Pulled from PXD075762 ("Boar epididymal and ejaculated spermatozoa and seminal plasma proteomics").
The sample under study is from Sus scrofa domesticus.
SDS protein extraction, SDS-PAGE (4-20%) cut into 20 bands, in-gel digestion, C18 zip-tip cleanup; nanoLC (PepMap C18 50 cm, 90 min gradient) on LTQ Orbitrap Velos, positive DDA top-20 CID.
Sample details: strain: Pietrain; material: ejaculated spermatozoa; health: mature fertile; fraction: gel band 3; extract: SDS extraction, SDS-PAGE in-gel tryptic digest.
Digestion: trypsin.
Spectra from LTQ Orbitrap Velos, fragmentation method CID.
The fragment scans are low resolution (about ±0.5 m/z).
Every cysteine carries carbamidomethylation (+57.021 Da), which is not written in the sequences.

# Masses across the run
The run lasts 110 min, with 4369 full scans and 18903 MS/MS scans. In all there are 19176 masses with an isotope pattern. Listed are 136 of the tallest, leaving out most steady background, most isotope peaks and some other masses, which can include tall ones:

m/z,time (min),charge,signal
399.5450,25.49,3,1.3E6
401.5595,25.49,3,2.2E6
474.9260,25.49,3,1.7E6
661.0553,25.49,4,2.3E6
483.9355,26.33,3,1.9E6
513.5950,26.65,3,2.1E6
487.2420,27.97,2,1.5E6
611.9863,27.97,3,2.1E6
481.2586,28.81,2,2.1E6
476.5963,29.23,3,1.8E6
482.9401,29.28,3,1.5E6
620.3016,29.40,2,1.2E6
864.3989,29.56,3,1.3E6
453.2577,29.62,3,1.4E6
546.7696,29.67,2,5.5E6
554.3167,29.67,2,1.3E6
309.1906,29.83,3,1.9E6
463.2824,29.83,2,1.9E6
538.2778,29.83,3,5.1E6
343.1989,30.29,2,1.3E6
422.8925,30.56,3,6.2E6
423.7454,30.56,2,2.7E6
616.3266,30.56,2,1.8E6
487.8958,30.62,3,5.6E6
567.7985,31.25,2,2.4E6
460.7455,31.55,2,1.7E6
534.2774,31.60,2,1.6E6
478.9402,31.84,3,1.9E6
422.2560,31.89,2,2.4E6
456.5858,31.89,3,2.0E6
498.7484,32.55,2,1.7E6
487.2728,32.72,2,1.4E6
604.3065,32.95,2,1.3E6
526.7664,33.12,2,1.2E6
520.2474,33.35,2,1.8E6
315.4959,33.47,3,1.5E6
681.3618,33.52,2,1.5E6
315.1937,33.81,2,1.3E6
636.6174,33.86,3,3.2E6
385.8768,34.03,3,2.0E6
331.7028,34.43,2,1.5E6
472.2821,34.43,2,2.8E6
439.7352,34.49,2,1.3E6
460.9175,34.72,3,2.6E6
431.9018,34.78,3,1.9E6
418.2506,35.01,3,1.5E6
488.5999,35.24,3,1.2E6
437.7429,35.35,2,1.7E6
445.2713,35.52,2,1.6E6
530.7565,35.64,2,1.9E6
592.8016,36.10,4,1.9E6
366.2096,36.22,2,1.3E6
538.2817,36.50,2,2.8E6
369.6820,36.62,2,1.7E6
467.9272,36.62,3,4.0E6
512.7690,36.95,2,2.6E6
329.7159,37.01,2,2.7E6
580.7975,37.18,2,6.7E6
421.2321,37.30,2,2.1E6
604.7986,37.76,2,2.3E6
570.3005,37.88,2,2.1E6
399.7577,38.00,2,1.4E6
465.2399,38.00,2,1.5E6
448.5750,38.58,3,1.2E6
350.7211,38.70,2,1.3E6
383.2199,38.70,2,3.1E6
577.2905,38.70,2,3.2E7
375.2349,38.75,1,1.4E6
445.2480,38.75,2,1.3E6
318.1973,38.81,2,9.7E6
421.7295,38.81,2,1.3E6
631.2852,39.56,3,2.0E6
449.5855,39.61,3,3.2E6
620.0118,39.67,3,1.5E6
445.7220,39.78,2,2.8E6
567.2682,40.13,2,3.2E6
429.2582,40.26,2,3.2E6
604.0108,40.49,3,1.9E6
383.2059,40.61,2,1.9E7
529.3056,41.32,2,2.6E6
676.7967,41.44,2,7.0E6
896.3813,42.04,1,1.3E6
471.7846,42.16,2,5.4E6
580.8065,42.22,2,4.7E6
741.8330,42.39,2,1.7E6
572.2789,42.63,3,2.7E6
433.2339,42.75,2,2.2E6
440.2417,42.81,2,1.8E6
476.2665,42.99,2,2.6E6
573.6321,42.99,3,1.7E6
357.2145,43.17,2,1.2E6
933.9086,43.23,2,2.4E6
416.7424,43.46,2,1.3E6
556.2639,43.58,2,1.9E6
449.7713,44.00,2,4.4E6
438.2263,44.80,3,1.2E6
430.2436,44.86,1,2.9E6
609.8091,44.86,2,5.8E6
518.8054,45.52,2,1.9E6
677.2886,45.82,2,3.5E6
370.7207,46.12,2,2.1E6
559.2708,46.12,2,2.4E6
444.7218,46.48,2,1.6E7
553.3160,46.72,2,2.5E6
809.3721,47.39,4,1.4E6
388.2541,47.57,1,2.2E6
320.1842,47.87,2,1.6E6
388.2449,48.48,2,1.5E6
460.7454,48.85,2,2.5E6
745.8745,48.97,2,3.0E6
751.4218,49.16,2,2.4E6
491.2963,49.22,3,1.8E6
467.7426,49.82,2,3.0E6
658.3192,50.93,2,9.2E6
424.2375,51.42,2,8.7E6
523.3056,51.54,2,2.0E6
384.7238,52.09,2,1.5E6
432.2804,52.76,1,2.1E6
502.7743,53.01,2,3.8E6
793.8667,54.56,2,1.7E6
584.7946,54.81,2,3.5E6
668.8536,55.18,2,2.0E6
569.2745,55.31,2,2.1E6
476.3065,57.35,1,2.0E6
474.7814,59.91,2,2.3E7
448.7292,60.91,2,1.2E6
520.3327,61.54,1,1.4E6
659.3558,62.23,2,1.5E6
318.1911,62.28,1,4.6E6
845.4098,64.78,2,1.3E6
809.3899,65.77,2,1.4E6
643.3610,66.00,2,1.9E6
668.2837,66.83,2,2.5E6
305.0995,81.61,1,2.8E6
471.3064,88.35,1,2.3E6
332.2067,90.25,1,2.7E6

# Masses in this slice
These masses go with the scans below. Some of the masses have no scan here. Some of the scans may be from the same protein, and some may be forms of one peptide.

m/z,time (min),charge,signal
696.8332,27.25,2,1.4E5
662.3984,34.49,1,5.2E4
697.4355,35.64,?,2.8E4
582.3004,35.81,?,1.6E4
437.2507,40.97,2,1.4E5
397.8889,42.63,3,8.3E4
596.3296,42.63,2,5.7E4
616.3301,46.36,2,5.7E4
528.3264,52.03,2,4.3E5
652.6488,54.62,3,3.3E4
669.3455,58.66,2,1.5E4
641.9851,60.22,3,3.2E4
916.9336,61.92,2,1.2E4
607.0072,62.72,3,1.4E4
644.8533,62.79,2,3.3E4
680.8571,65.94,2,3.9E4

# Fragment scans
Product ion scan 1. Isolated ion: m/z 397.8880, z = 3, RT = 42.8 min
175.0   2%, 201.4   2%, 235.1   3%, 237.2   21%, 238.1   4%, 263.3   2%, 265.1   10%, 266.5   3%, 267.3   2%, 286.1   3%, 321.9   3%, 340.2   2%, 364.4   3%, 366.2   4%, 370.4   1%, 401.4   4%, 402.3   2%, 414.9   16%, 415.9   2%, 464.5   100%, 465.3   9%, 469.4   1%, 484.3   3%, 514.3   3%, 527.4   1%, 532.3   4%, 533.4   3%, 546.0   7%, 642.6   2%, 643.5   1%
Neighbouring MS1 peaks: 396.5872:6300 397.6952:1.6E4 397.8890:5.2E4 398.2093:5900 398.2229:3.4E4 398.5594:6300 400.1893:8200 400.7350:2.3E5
Peak identities: y3 at 401.4; y3(2+) at 201.4; y4 at 514.3; y5 at 642.6; y5(2+) at 321.9; y6(2+) at 414.9; y7(2+) at 464.5; y8(2+) at 546.0; b2 at 265.1; b4-18 at 532.3; a2 at 237.2; y3 iso1 at 402.3; y5 iso1 at 643.5
Proposed sequence: TYVWKIPER (confidence 0.99)
Protein: Ceruloplasmin (I3VKE6)

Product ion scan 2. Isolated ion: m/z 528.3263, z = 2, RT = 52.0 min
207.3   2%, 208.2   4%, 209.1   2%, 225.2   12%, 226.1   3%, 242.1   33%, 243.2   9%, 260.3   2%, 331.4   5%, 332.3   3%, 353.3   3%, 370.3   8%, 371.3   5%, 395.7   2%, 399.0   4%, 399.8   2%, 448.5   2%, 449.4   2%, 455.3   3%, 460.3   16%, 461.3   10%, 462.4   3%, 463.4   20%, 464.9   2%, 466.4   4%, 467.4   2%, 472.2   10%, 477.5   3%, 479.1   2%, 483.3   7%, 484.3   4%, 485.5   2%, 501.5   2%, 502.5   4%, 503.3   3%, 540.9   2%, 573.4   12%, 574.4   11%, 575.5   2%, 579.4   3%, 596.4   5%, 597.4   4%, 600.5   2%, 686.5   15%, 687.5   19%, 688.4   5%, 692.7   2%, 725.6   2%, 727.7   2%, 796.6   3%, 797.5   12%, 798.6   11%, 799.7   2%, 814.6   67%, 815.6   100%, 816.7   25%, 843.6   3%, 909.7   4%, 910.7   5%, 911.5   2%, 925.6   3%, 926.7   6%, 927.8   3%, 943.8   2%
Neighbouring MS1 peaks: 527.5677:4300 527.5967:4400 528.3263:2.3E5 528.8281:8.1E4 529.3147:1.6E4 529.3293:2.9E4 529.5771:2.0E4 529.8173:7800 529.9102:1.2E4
Peak identities: y2 at 260.3; y3 at 331.4; y4 at 460.3; y5 at 573.4; y6 at 686.5; y7 at 814.6; y8(2+) at 472.2; b2 at 242.1; b3 at 370.3; b4 at 483.3; b5 at 596.4; b6 at 725.6; b8 at 909.7; y7-17 at 797.5; y8-17 at 925.6; b2-17 at 225.2; b3-17 at 353.3; b4-17 at 466.4; b5-17 at 579.4
Proposed sequence: LQQLIEALK (confidence 0.99)
Protein: Acrosin (ACR, P08001)

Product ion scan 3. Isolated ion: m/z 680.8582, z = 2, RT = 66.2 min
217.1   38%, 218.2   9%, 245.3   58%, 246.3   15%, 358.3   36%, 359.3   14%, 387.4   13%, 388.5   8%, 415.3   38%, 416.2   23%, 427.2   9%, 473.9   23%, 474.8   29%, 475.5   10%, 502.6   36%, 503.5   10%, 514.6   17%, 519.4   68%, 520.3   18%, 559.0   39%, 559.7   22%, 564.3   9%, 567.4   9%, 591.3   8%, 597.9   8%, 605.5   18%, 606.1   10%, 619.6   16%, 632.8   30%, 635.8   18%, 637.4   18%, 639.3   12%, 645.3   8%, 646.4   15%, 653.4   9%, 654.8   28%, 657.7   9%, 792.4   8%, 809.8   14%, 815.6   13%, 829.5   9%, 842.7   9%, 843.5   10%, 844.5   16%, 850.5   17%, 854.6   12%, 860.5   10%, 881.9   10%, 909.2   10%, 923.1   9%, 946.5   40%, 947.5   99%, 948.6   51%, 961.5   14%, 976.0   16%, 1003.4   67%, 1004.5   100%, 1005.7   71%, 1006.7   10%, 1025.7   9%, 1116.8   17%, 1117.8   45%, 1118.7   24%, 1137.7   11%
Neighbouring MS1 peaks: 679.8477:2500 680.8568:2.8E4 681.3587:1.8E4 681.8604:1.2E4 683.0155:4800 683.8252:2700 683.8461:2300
Peak identities: y4 at 519.4; y6 at 792.4; y8 at 946.5; y8(2+) at 473.9; y9 at 1003.4; y9(2+) at 502.6; y10 at 1116.8; y10(2+) at 559.0; b2 at 245.3; b3 at 358.3; b4 at 415.3; b8 at 842.7; a2 at 217.1; a4 at 387.4; y4 iso1 at 520.3
Proposed sequence: PFIGPGCLPQFK (confidence 0.99)
Protein: Acrosin (ACR, P08001)

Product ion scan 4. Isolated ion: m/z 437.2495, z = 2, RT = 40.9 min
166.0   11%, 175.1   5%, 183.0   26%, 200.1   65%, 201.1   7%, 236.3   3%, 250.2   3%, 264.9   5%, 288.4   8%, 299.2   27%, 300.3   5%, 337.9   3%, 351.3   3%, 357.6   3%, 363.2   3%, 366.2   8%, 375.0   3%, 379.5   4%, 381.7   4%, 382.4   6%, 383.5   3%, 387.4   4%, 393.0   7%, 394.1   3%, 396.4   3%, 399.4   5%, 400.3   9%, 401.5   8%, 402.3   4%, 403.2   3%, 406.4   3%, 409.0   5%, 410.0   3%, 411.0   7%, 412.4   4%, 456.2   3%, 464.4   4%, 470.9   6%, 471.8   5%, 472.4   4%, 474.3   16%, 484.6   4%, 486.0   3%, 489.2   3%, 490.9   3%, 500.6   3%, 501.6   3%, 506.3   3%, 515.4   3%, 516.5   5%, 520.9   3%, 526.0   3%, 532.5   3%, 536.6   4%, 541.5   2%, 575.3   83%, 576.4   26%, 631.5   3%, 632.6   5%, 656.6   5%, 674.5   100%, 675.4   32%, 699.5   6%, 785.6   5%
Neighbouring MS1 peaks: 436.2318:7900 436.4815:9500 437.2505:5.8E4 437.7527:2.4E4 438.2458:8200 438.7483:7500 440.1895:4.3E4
Peak identities: y1 at 175.1; y3 at 474.3; y4 at 575.3; y5 at 674.5; b2 at 200.1; b3 at 299.2; b4 at 400.3; b6 at 699.5; b2-17 at 183.0; y4 iso1 at 576.4; y5 iso1 at 675.4
Proposed sequence: AQVTWLR (confidence 0.99)
Protein: Coiled-coil domain containing 40 (A0A8D1R630)

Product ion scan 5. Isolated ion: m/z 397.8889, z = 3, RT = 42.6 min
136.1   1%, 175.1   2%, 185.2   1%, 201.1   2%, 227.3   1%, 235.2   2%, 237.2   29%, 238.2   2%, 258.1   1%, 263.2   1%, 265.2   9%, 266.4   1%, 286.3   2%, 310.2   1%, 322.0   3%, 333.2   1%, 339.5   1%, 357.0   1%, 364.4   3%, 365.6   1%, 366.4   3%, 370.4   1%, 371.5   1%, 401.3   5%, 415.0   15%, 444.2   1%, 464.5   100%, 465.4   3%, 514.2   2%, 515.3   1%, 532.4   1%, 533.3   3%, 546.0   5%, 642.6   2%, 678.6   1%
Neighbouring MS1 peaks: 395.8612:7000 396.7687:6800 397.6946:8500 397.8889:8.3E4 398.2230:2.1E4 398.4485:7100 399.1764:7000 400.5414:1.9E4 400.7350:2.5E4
The same precursor as scan 1 and at about the same time. Recurring here: that scan's b2, y3, y4, y5(2+), y6(2+), y7(2+) and y8(2+).
Peak identities: y1 at 175.1; y3 at 401.3; y4 at 514.2; y5(2+) at 322.0; y6(2+) at 415.0; y7(2+) at 464.5; y8(2+) at 546.0; b2 at 265.2; a2 at 237.2; y4 iso1 at 515.3
Proposed sequence: TYVWKIPER (confidence 0.99)
Protein: Ceruloplasmin (I3VKE6)

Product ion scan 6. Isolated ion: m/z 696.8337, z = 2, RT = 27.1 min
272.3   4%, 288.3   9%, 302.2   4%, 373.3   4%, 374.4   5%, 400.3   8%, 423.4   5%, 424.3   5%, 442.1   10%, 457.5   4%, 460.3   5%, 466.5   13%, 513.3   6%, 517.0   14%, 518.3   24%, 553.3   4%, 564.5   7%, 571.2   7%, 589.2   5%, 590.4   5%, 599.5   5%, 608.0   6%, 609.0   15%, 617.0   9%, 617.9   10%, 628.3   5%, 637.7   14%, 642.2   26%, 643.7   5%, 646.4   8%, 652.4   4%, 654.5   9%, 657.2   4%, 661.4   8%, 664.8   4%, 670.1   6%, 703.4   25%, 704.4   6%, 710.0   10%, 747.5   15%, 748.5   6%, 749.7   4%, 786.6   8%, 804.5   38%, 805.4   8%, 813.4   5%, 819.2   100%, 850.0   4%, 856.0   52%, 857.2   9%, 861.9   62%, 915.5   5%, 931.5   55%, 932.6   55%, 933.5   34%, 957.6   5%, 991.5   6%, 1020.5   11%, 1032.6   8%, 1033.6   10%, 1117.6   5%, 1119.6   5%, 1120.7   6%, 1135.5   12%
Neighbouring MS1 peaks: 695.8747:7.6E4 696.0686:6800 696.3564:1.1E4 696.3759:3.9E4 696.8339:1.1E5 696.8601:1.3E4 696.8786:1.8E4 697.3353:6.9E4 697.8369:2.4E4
Peak identities: y2 at 288.3; y4 at 518.3; y5 at 646.4; y6 at 703.4; y7 at 804.5; y8 at 933.5; y9 at 1020.5; y10 at 1135.5; y11(2+) at 617.9; y12(2+) at 661.4; b4 at 373.3; b5 at 460.3; b6 at 589.2; b8 at 747.5; y3-17 at 400.3; y5-18 at 628.3; y8-18 at 915.5; y10-18 at 1117.6; y11-18(2+) at 609.0; b5-18 at 442.1; b6-18 at 571.2; y6 iso1 at 704.4; b8 iso1 at 748.5; y7 iso1 at 805.4
Proposed sequence: ASVDSETGQTEIR (confidence 0.99)
Protein: Coiled-coil domain containing 40 (A0A8D1R630)

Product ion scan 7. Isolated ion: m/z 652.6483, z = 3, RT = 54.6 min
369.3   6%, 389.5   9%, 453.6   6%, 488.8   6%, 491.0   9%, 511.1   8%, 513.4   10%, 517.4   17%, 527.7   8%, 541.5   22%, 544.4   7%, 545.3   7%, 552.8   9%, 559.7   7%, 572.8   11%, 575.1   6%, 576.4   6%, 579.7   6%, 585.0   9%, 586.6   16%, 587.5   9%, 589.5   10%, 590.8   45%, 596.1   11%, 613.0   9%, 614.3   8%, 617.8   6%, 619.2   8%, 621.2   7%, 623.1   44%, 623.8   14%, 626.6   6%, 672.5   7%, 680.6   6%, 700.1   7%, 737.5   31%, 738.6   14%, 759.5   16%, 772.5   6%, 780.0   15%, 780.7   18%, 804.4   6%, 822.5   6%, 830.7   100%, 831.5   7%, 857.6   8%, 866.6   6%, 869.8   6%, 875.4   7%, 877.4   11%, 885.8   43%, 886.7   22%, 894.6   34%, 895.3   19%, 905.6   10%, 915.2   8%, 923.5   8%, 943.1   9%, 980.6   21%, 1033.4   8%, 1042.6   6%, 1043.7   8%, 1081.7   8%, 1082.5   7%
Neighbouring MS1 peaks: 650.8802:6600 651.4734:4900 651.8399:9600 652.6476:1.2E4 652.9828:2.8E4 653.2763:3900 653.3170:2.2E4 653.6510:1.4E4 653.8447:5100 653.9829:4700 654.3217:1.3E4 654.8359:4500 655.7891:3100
Peak identities: y4 at 517.4; y5 at 680.6; y6 at 737.5; y6(2+) at 369.3; y7 at 923.5; y8 at 980.6; y8(2+) at 491.0; y9 at 1081.7; y9(2+) at 541.5; y10(2+) at 590.8; y11(2+) at 700.1; y12(2+) at 780.0; y13(2+) at 830.7; y14(2+) at 894.6; y15(2+) at 943.1; b7 at 875.4; b8(2+) at 488.8; b9 at 1033.4; b15(2+) or y7-18 at 905.6; y6 iso1 at 738.6; y9 iso1 at 1082.5
Proposed sequence: APQTCW[+31.9898]VTGWGYLKEK (confidence 0.90)
Protein: Acrosin (ACR, P08001)

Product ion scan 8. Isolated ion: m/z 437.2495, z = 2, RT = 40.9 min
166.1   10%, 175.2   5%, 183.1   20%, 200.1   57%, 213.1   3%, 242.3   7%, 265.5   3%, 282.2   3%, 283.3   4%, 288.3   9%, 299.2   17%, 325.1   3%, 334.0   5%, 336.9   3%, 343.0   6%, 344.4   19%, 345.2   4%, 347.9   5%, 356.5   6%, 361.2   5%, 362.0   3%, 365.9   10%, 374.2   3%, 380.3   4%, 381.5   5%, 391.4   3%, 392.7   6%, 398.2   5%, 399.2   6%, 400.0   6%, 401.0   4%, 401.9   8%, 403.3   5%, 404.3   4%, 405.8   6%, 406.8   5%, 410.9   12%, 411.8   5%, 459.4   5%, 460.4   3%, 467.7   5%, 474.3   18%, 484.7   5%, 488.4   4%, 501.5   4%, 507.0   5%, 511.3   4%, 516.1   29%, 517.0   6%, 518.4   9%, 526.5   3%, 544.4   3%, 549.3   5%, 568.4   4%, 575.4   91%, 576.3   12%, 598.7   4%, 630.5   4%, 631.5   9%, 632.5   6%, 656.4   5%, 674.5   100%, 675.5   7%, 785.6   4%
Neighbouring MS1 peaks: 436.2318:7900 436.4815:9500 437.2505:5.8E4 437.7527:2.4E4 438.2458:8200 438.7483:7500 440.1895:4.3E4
The same precursor as scan 4 and at about the same time. Recurring here: scan 4's b2, b3, y1, y3, y4 and y5.
Peak identities: y1 at 175.2; y2 at 288.3; y3 at 474.3; y4 at 575.4; y5 at 674.5; y6(2+) at 401.9; b2 at 200.1; b3 at 299.2; b2-17 at 183.1; b3-17 at 282.2; b5-18 at 568.4; y4 iso1 at 576.3; y5 iso1 at 675.5
Proposed sequence: AQVTWLR (confidence 0.99)
Protein: Coiled-coil domain containing 40 (A0A8D1R630)

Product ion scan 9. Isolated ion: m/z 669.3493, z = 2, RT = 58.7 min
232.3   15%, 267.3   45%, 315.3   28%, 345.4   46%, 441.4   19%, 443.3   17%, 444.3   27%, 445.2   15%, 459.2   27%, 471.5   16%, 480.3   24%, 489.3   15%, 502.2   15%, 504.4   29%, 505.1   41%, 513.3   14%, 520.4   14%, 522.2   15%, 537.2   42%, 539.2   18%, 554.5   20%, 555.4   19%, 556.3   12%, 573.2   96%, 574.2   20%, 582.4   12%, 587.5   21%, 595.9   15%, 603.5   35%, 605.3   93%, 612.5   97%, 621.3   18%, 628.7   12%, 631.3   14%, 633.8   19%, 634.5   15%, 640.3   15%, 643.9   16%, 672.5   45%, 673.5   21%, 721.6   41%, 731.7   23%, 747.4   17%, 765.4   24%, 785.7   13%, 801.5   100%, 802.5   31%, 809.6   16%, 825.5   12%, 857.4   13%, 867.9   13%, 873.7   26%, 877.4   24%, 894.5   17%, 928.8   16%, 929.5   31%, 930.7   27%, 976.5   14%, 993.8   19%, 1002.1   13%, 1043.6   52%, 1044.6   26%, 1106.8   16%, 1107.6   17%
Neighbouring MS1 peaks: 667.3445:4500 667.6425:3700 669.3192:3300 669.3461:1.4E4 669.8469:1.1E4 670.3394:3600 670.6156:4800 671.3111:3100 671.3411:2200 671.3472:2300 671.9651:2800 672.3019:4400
Peak identities: y3 at 345.4; y4 at 444.3; y5 at 573.2; y6 at 672.5; y7 at 801.5; y8 at 929.5; y9 at 1043.6; y10(2+) at 595.9; b4 at 537.2; b6 at 765.4; b7 at 894.5; b6-18 at 747.4; b7-17 at 877.4; b8-17 at 976.5; a2 at 267.3; y5 iso1 at 574.2; y6 iso1 at 673.5; y7 iso1 at 802.5; y9 iso1 at 1044.6
Proposed sequence: FFNQQ[+0.9840]VEVLGR (confidence 0.98)
Protein: Zona pellucida-binding protein 1 (ZPBP, Q29108)

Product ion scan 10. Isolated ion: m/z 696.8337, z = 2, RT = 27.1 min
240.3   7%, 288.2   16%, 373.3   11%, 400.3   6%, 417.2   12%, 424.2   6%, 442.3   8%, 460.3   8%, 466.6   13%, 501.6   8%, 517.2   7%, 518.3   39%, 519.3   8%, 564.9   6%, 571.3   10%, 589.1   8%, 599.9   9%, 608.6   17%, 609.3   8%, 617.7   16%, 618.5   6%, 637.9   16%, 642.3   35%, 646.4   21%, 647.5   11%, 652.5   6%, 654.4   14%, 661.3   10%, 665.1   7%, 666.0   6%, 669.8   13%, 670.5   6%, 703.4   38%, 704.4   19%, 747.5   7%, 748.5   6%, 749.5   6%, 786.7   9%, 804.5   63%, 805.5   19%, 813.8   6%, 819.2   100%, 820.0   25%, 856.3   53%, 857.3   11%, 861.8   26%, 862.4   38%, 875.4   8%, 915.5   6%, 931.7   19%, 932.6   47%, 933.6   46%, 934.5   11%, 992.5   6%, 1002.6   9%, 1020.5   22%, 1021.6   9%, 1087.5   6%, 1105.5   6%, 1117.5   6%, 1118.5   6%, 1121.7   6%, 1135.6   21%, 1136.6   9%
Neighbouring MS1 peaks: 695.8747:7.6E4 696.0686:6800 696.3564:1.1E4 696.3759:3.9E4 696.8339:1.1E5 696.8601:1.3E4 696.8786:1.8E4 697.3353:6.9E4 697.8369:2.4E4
Same precursor as scan 6 and at about the same time. Recurring here: that scan's y2, y4, y5, y6, y7, y9, y10 and y12(2+).
Peak identities: y2 at 288.2; y3 at 417.2; y4 at 518.3; y5 at 646.4; y6 at 703.4; y7 at 804.5; y9 at 1020.5; y10 at 1135.6; y12(2+) at 661.3; b4 at 373.3; b5 at 460.3; b8 at 747.5; b9 at 875.4; b11 at 1105.5; y3-17 at 400.3; y8-18 at 915.5; y10-18 at 1117.5; y10-17 at 1118.5; y12-18(2+) at 652.5; b3-18 at 240.3; b5-18 at 442.3; b6-18 at 571.3; b11-18 at 1087.5; y4 iso1 at 519.3; y5 iso1 at 647.5; y6 iso1 at 704.4; y7 iso1 at 805.5; y9 iso1 at 1021.6; y10 iso1 at 1136.6
Proposed sequence: ASVDSETGQTEIR (confidence 0.99)
Protein: Coiled-coil domain containing 40 (A0A8D1R630)

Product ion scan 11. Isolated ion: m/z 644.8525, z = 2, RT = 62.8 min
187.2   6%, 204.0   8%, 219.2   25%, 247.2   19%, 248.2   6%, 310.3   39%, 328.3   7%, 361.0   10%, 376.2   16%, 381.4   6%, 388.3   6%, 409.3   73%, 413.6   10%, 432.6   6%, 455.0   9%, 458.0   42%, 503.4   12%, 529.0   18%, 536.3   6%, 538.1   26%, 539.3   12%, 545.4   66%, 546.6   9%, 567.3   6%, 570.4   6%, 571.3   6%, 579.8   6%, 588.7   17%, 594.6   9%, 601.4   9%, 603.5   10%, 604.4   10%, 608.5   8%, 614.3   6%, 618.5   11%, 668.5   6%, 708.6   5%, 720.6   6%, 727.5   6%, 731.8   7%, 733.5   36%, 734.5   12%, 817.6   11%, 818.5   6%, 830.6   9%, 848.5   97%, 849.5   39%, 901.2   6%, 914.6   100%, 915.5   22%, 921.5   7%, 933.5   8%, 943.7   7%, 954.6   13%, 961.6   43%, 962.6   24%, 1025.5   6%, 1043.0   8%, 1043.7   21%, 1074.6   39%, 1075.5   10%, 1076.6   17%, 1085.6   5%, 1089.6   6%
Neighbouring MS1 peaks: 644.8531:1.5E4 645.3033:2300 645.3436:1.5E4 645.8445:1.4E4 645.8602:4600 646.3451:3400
Peak identities: y4 at 388.3; y5 at 503.4; y7 at 733.5; y8 at 848.5; y9 at 961.6; y10 at 1074.6; y10(2+) at 538.1; b3 at 328.3; b10 at 1085.6; y6-18 at 614.3; y9-18 at 943.7; y10-18(2+) at 529.0; b3-18 at 310.3; b9-18 at 954.6; y7 iso1 at 734.5; y8 iso1 at 849.5; y9 iso1 at 962.6; y10 iso1 at 1075.5
Proposed sequence: LTLLDTEDALGK (confidence 0.99)
Protein: Coiled-coil domain containing 40 (A0A8D1R630)

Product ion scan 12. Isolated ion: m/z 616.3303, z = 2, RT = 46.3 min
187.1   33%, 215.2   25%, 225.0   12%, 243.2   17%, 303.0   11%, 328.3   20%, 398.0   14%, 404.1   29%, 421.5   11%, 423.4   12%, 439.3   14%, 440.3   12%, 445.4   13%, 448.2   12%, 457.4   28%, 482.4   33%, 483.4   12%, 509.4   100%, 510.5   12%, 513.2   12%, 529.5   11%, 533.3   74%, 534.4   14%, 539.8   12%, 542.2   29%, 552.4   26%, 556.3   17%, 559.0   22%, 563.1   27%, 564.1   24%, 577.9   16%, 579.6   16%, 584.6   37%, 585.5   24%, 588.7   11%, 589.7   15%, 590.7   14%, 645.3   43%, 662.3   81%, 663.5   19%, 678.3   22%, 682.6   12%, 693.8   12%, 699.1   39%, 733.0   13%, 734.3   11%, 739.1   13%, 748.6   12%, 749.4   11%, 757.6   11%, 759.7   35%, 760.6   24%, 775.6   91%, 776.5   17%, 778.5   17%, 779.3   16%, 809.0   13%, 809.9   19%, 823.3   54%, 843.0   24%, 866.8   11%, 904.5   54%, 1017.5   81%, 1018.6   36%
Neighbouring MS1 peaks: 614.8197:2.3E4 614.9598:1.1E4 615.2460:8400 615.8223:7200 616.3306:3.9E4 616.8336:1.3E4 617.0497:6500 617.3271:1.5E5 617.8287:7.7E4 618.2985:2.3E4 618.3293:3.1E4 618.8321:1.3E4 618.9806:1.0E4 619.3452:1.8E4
Peak identities: y2 at 303.0; y3 at 404.1; y4 at 533.3; y5 at 662.3; y6 at 775.6; y7 at 904.5; y8 at 1017.5; y8(2+) at 509.4; b2 at 215.2; b3 at 328.3; b4 at 457.4; b4-18 at 439.3; b5-18 at 552.4; a2 at 187.1; y4 iso1 at 534.4; y5 iso1 at 663.5; y6 iso1 at 776.5; y8 iso1 at 1018.6
Proposed sequence: TILELEETQR (confidence 0.99)
Protein: Coiled-coil domain containing 40 (A0A8D1R630)

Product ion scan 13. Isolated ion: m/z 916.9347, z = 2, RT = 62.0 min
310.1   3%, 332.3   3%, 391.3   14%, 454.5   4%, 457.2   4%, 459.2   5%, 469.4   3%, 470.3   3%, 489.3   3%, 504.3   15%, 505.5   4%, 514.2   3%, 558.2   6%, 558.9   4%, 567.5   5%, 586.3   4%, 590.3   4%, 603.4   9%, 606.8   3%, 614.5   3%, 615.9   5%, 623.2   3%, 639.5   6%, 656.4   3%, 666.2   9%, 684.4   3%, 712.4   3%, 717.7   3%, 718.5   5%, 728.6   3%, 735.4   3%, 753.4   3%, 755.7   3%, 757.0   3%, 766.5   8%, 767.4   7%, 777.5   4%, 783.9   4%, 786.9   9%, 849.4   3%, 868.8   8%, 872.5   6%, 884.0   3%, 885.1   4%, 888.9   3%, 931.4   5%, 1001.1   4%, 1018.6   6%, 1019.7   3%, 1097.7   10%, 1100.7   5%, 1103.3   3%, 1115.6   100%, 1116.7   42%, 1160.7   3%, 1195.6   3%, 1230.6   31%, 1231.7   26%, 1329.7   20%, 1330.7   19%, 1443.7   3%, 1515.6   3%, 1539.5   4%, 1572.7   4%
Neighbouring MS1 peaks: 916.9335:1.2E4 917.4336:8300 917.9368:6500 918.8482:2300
Peak identities: y5 at 656.4; y8 at 1018.6; y9 at 1115.6; y10 at 1230.6; y10(2+) at 615.9; y11 at 1329.7; b3 at 391.3; b4 at 504.3; b5 at 603.4; b6 at 718.5; y6-18 at 766.5; y9-18 at 1097.7; b5-17 at 586.3; b10-17 at 1160.7; b13-17 at 1572.7; y8 iso1 at 1019.7; y9 iso1 at 1116.7; y10 iso1 at 1231.7; y11 iso1 at 1330.7
Proposed sequence: NFELVDPSFQW[+31.9898]HGPK (confidence 0.80)
Protein: Zona pellucida-binding protein 1 (ZPBP, Q29108), if the peptide is right

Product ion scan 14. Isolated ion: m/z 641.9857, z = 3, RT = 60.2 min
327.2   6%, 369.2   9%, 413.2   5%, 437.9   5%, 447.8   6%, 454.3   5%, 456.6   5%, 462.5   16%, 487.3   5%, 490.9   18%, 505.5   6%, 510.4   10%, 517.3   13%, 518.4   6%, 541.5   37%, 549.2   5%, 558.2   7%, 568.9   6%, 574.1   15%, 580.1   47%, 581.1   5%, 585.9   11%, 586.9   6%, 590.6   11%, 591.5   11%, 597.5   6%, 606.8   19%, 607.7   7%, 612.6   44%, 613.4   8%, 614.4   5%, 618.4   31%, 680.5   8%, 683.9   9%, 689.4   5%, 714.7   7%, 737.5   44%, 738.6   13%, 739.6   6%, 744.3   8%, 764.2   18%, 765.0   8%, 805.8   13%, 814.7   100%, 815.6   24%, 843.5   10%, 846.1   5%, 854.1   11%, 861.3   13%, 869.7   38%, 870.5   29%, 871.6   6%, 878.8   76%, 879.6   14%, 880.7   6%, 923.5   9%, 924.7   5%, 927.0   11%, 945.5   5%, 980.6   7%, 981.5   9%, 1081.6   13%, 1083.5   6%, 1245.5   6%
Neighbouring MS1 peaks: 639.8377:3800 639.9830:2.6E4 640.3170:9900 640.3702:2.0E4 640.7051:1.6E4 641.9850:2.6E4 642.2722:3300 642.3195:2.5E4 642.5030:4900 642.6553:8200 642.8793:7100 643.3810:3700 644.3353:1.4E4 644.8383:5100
Against scan 7, the neutral mass is about 31.99 Da lighter. Recurring here: scan 7's y5, y6, y6(2+), y7, y8, y8(2+), y9 and y9(2+). Shifted by that mass, divided by the ion's charge: that scan's b7 to 843.5, y11(2+) to 683.9, y12(2+) to 764.2, y13(2+) to 814.7, y14(2+) to 878.8.
Peak identities: y4 at 517.3; y5 at 680.5; y6 at 737.5; y6(2+) at 369.2; y7 at 923.5; y7(2+) at 462.5; y8 at 980.6; y8(2+) at 490.9; y9 at 1081.6; y9(2+) at 541.5; y11(2+) at 683.9; y12(2+) at 764.2; y13(2+) at 814.7; y14(2+) at 878.8; y15(2+) at 927.0; y15(3+) at 618.4; b5 at 558.2; b6 at 744.3; b7 at 843.5; y14-18(2+) at 869.7; y4 iso1 at 518.4; y6 iso1 at 738.6; y7 iso1 at 924.7
Proposed sequence: APQTCWVTGWGYLKEK (confidence 0.99)
Protein: Acrosin (ACR, P08001)

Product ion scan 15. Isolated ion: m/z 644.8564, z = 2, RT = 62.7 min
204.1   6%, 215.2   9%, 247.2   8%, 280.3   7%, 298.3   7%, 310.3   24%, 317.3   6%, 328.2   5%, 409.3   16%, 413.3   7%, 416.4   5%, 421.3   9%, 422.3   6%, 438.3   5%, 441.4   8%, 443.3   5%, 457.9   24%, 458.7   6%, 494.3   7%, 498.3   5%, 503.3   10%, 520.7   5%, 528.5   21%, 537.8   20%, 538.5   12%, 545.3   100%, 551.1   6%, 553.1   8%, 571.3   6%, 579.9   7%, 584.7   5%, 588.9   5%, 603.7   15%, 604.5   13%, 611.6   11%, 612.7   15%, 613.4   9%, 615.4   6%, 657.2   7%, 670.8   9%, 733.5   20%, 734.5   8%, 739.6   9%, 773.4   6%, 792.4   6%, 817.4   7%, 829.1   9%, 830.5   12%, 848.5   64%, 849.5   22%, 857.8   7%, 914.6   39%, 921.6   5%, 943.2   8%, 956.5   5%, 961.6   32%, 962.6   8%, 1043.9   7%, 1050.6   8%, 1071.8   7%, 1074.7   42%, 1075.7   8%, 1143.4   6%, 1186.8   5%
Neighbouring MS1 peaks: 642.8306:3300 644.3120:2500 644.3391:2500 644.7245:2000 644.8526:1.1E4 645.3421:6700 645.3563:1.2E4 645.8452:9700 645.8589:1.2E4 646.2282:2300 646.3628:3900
The same precursor as scan 11 and at about the same time. Shared peaks include that scan's b3, y5, y7, y8, y9, y10 and y10(2+).
Peak identities: y2 at 204.1; y3 at 317.3; y5 at 503.3; y7 at 733.5; y8 at 848.5; y9 at 961.6; y10 at 1074.7; y10(2+) at 537.8; b2 at 215.2; b3 at 328.2; b4 at 441.4; y6-17 at 615.4; y8-18 at 830.5; b3-18 at 310.3; a4 at 413.3; y7 iso1 at 734.5; y8 iso1 at 849.5; y9 iso1 at 962.6; y10 iso1 at 1075.7
Proposed sequence: LTLLDTEDALGK (confidence 0.99)
Protein: Coiled-coil domain containing 40 (A0A8D1R630)

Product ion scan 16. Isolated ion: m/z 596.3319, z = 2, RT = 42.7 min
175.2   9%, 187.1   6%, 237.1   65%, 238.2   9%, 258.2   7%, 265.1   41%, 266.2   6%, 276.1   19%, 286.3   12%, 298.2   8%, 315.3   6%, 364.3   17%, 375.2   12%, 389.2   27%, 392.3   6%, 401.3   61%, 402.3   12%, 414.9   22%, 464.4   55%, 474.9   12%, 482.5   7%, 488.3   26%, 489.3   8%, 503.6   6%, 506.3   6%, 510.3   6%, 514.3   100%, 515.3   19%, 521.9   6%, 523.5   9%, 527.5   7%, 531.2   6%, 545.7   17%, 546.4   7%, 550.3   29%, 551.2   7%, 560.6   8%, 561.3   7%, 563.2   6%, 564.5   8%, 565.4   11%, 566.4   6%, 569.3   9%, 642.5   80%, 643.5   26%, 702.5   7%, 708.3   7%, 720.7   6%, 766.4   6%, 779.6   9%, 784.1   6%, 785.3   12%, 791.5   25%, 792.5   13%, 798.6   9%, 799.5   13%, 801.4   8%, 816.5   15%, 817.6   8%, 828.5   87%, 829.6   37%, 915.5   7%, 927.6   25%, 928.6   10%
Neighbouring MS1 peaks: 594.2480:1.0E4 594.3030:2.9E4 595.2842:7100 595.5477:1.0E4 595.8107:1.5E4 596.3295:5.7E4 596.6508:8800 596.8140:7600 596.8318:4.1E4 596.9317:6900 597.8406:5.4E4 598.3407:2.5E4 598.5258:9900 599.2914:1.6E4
The same neutral mass as scan 5, at another charge and at about the same time. The peaks in common include scan 5's b2, y1, y3, y4, y6(2+) and y7(2+).
Peak identities: y1 at 175.2; y3 at 401.3; y4 at 514.3; y5 at 642.5; y6 at 828.5; y6(2+) at 414.9; y7 at 927.6; y7(2+) at 464.4; b2 at 265.1; b3 at 364.3; b4 at 550.3; b6 at 791.5; y2-18 at 286.3; a2 at 237.1; y3 iso1 at 402.3; y4 iso1 at 515.3; b4 iso1 at 551.2; y5 iso1 at 643.5; b6 iso1 at 792.5; y6 iso1 at 829.6; y7 iso1 at 928.6
Proposed sequence: TYVWKIPER (confidence 0.99)
Protein: Ceruloplasmin (I3VKE6)

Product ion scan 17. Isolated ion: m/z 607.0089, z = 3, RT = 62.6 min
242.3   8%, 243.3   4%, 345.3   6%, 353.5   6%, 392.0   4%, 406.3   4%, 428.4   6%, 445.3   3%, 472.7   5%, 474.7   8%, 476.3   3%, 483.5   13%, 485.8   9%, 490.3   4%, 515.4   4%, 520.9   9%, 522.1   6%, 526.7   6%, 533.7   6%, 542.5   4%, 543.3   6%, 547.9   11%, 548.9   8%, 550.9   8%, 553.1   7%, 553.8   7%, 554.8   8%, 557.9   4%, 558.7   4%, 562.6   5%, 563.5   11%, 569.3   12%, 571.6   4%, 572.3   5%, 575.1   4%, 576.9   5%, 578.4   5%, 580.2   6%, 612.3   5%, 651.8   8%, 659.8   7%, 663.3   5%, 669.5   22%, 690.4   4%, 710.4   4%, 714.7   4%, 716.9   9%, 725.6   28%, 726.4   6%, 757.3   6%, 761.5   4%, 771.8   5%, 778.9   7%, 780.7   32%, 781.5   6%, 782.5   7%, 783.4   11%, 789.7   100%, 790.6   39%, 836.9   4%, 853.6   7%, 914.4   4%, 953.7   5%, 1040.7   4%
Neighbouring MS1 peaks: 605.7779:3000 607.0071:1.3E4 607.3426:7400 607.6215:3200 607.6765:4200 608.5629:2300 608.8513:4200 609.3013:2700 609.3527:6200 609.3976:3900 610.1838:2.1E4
Peak identities: y4 at 406.3; y8 at 782.5; y8(2+) at 392.0; y15(2+) at 789.7; b2 at 242.3; b4 at 483.5; y15-18(2+) at 780.7; y11(2+) or b10(2+) at 547.9; b6 or y14(2+) at 725.6
Proposed sequence: LQQLIEALKGTAFSSGR (confidence 0.99)
Protein: Acrosin (ACR, P08001)

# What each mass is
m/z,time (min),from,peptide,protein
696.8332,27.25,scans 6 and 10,ASVDSETGQTEIR,Coiled-coil domain containing 40 (A0A8D1R630)
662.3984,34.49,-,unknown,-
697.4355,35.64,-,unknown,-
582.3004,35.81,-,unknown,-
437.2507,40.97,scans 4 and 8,AQVTWLR,Coiled-coil domain containing 40 (A0A8D1R630)
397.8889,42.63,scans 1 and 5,TYVWKIPER,Ceruloplasmin (I3VKE6)
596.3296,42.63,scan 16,TYVWKIPER,Ceruloplasmin (I3VKE6)
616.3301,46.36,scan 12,TILELEETQR,Coiled-coil domain containing 40 (A0A8D1R630)
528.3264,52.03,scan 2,LQQLIEALK,ACR
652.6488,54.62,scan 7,APQTCW[+31.9898]VTGWGYLKEK,ACR
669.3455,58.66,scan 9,FFNQQ[+0.9840]VEVLGR,ZPBP
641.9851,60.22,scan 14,APQTCWVTGWGYLKEK,ACR
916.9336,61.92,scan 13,NFELVDPSFQW[+31.9898]HGPK (uncertain),"ZPBP, if the peptide is right"
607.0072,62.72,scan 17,LQQLIEALKGTAFSSGR,ACR
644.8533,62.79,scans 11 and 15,LTLLDTEDALGK,Coiled-coil domain containing 40 (A0A8D1R630)
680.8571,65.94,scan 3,PFIGPGCLPQFK,ACR

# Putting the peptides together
- Scans 2, 3, 7, 14 and 17: 4 peptides of Acrosin (ACR, P08001). These scans cover residues 154-165, 171-186 and 383-399 of its 415 residues.
- Scans 4, 6, 8, 10, 11, 12 and 15: 4 peptides of Coiled-coil domain containing 40 (A0A8D1R630). These scans cover residues 427-438, 602-608, 751-763 and 844-853 of its 970 residues.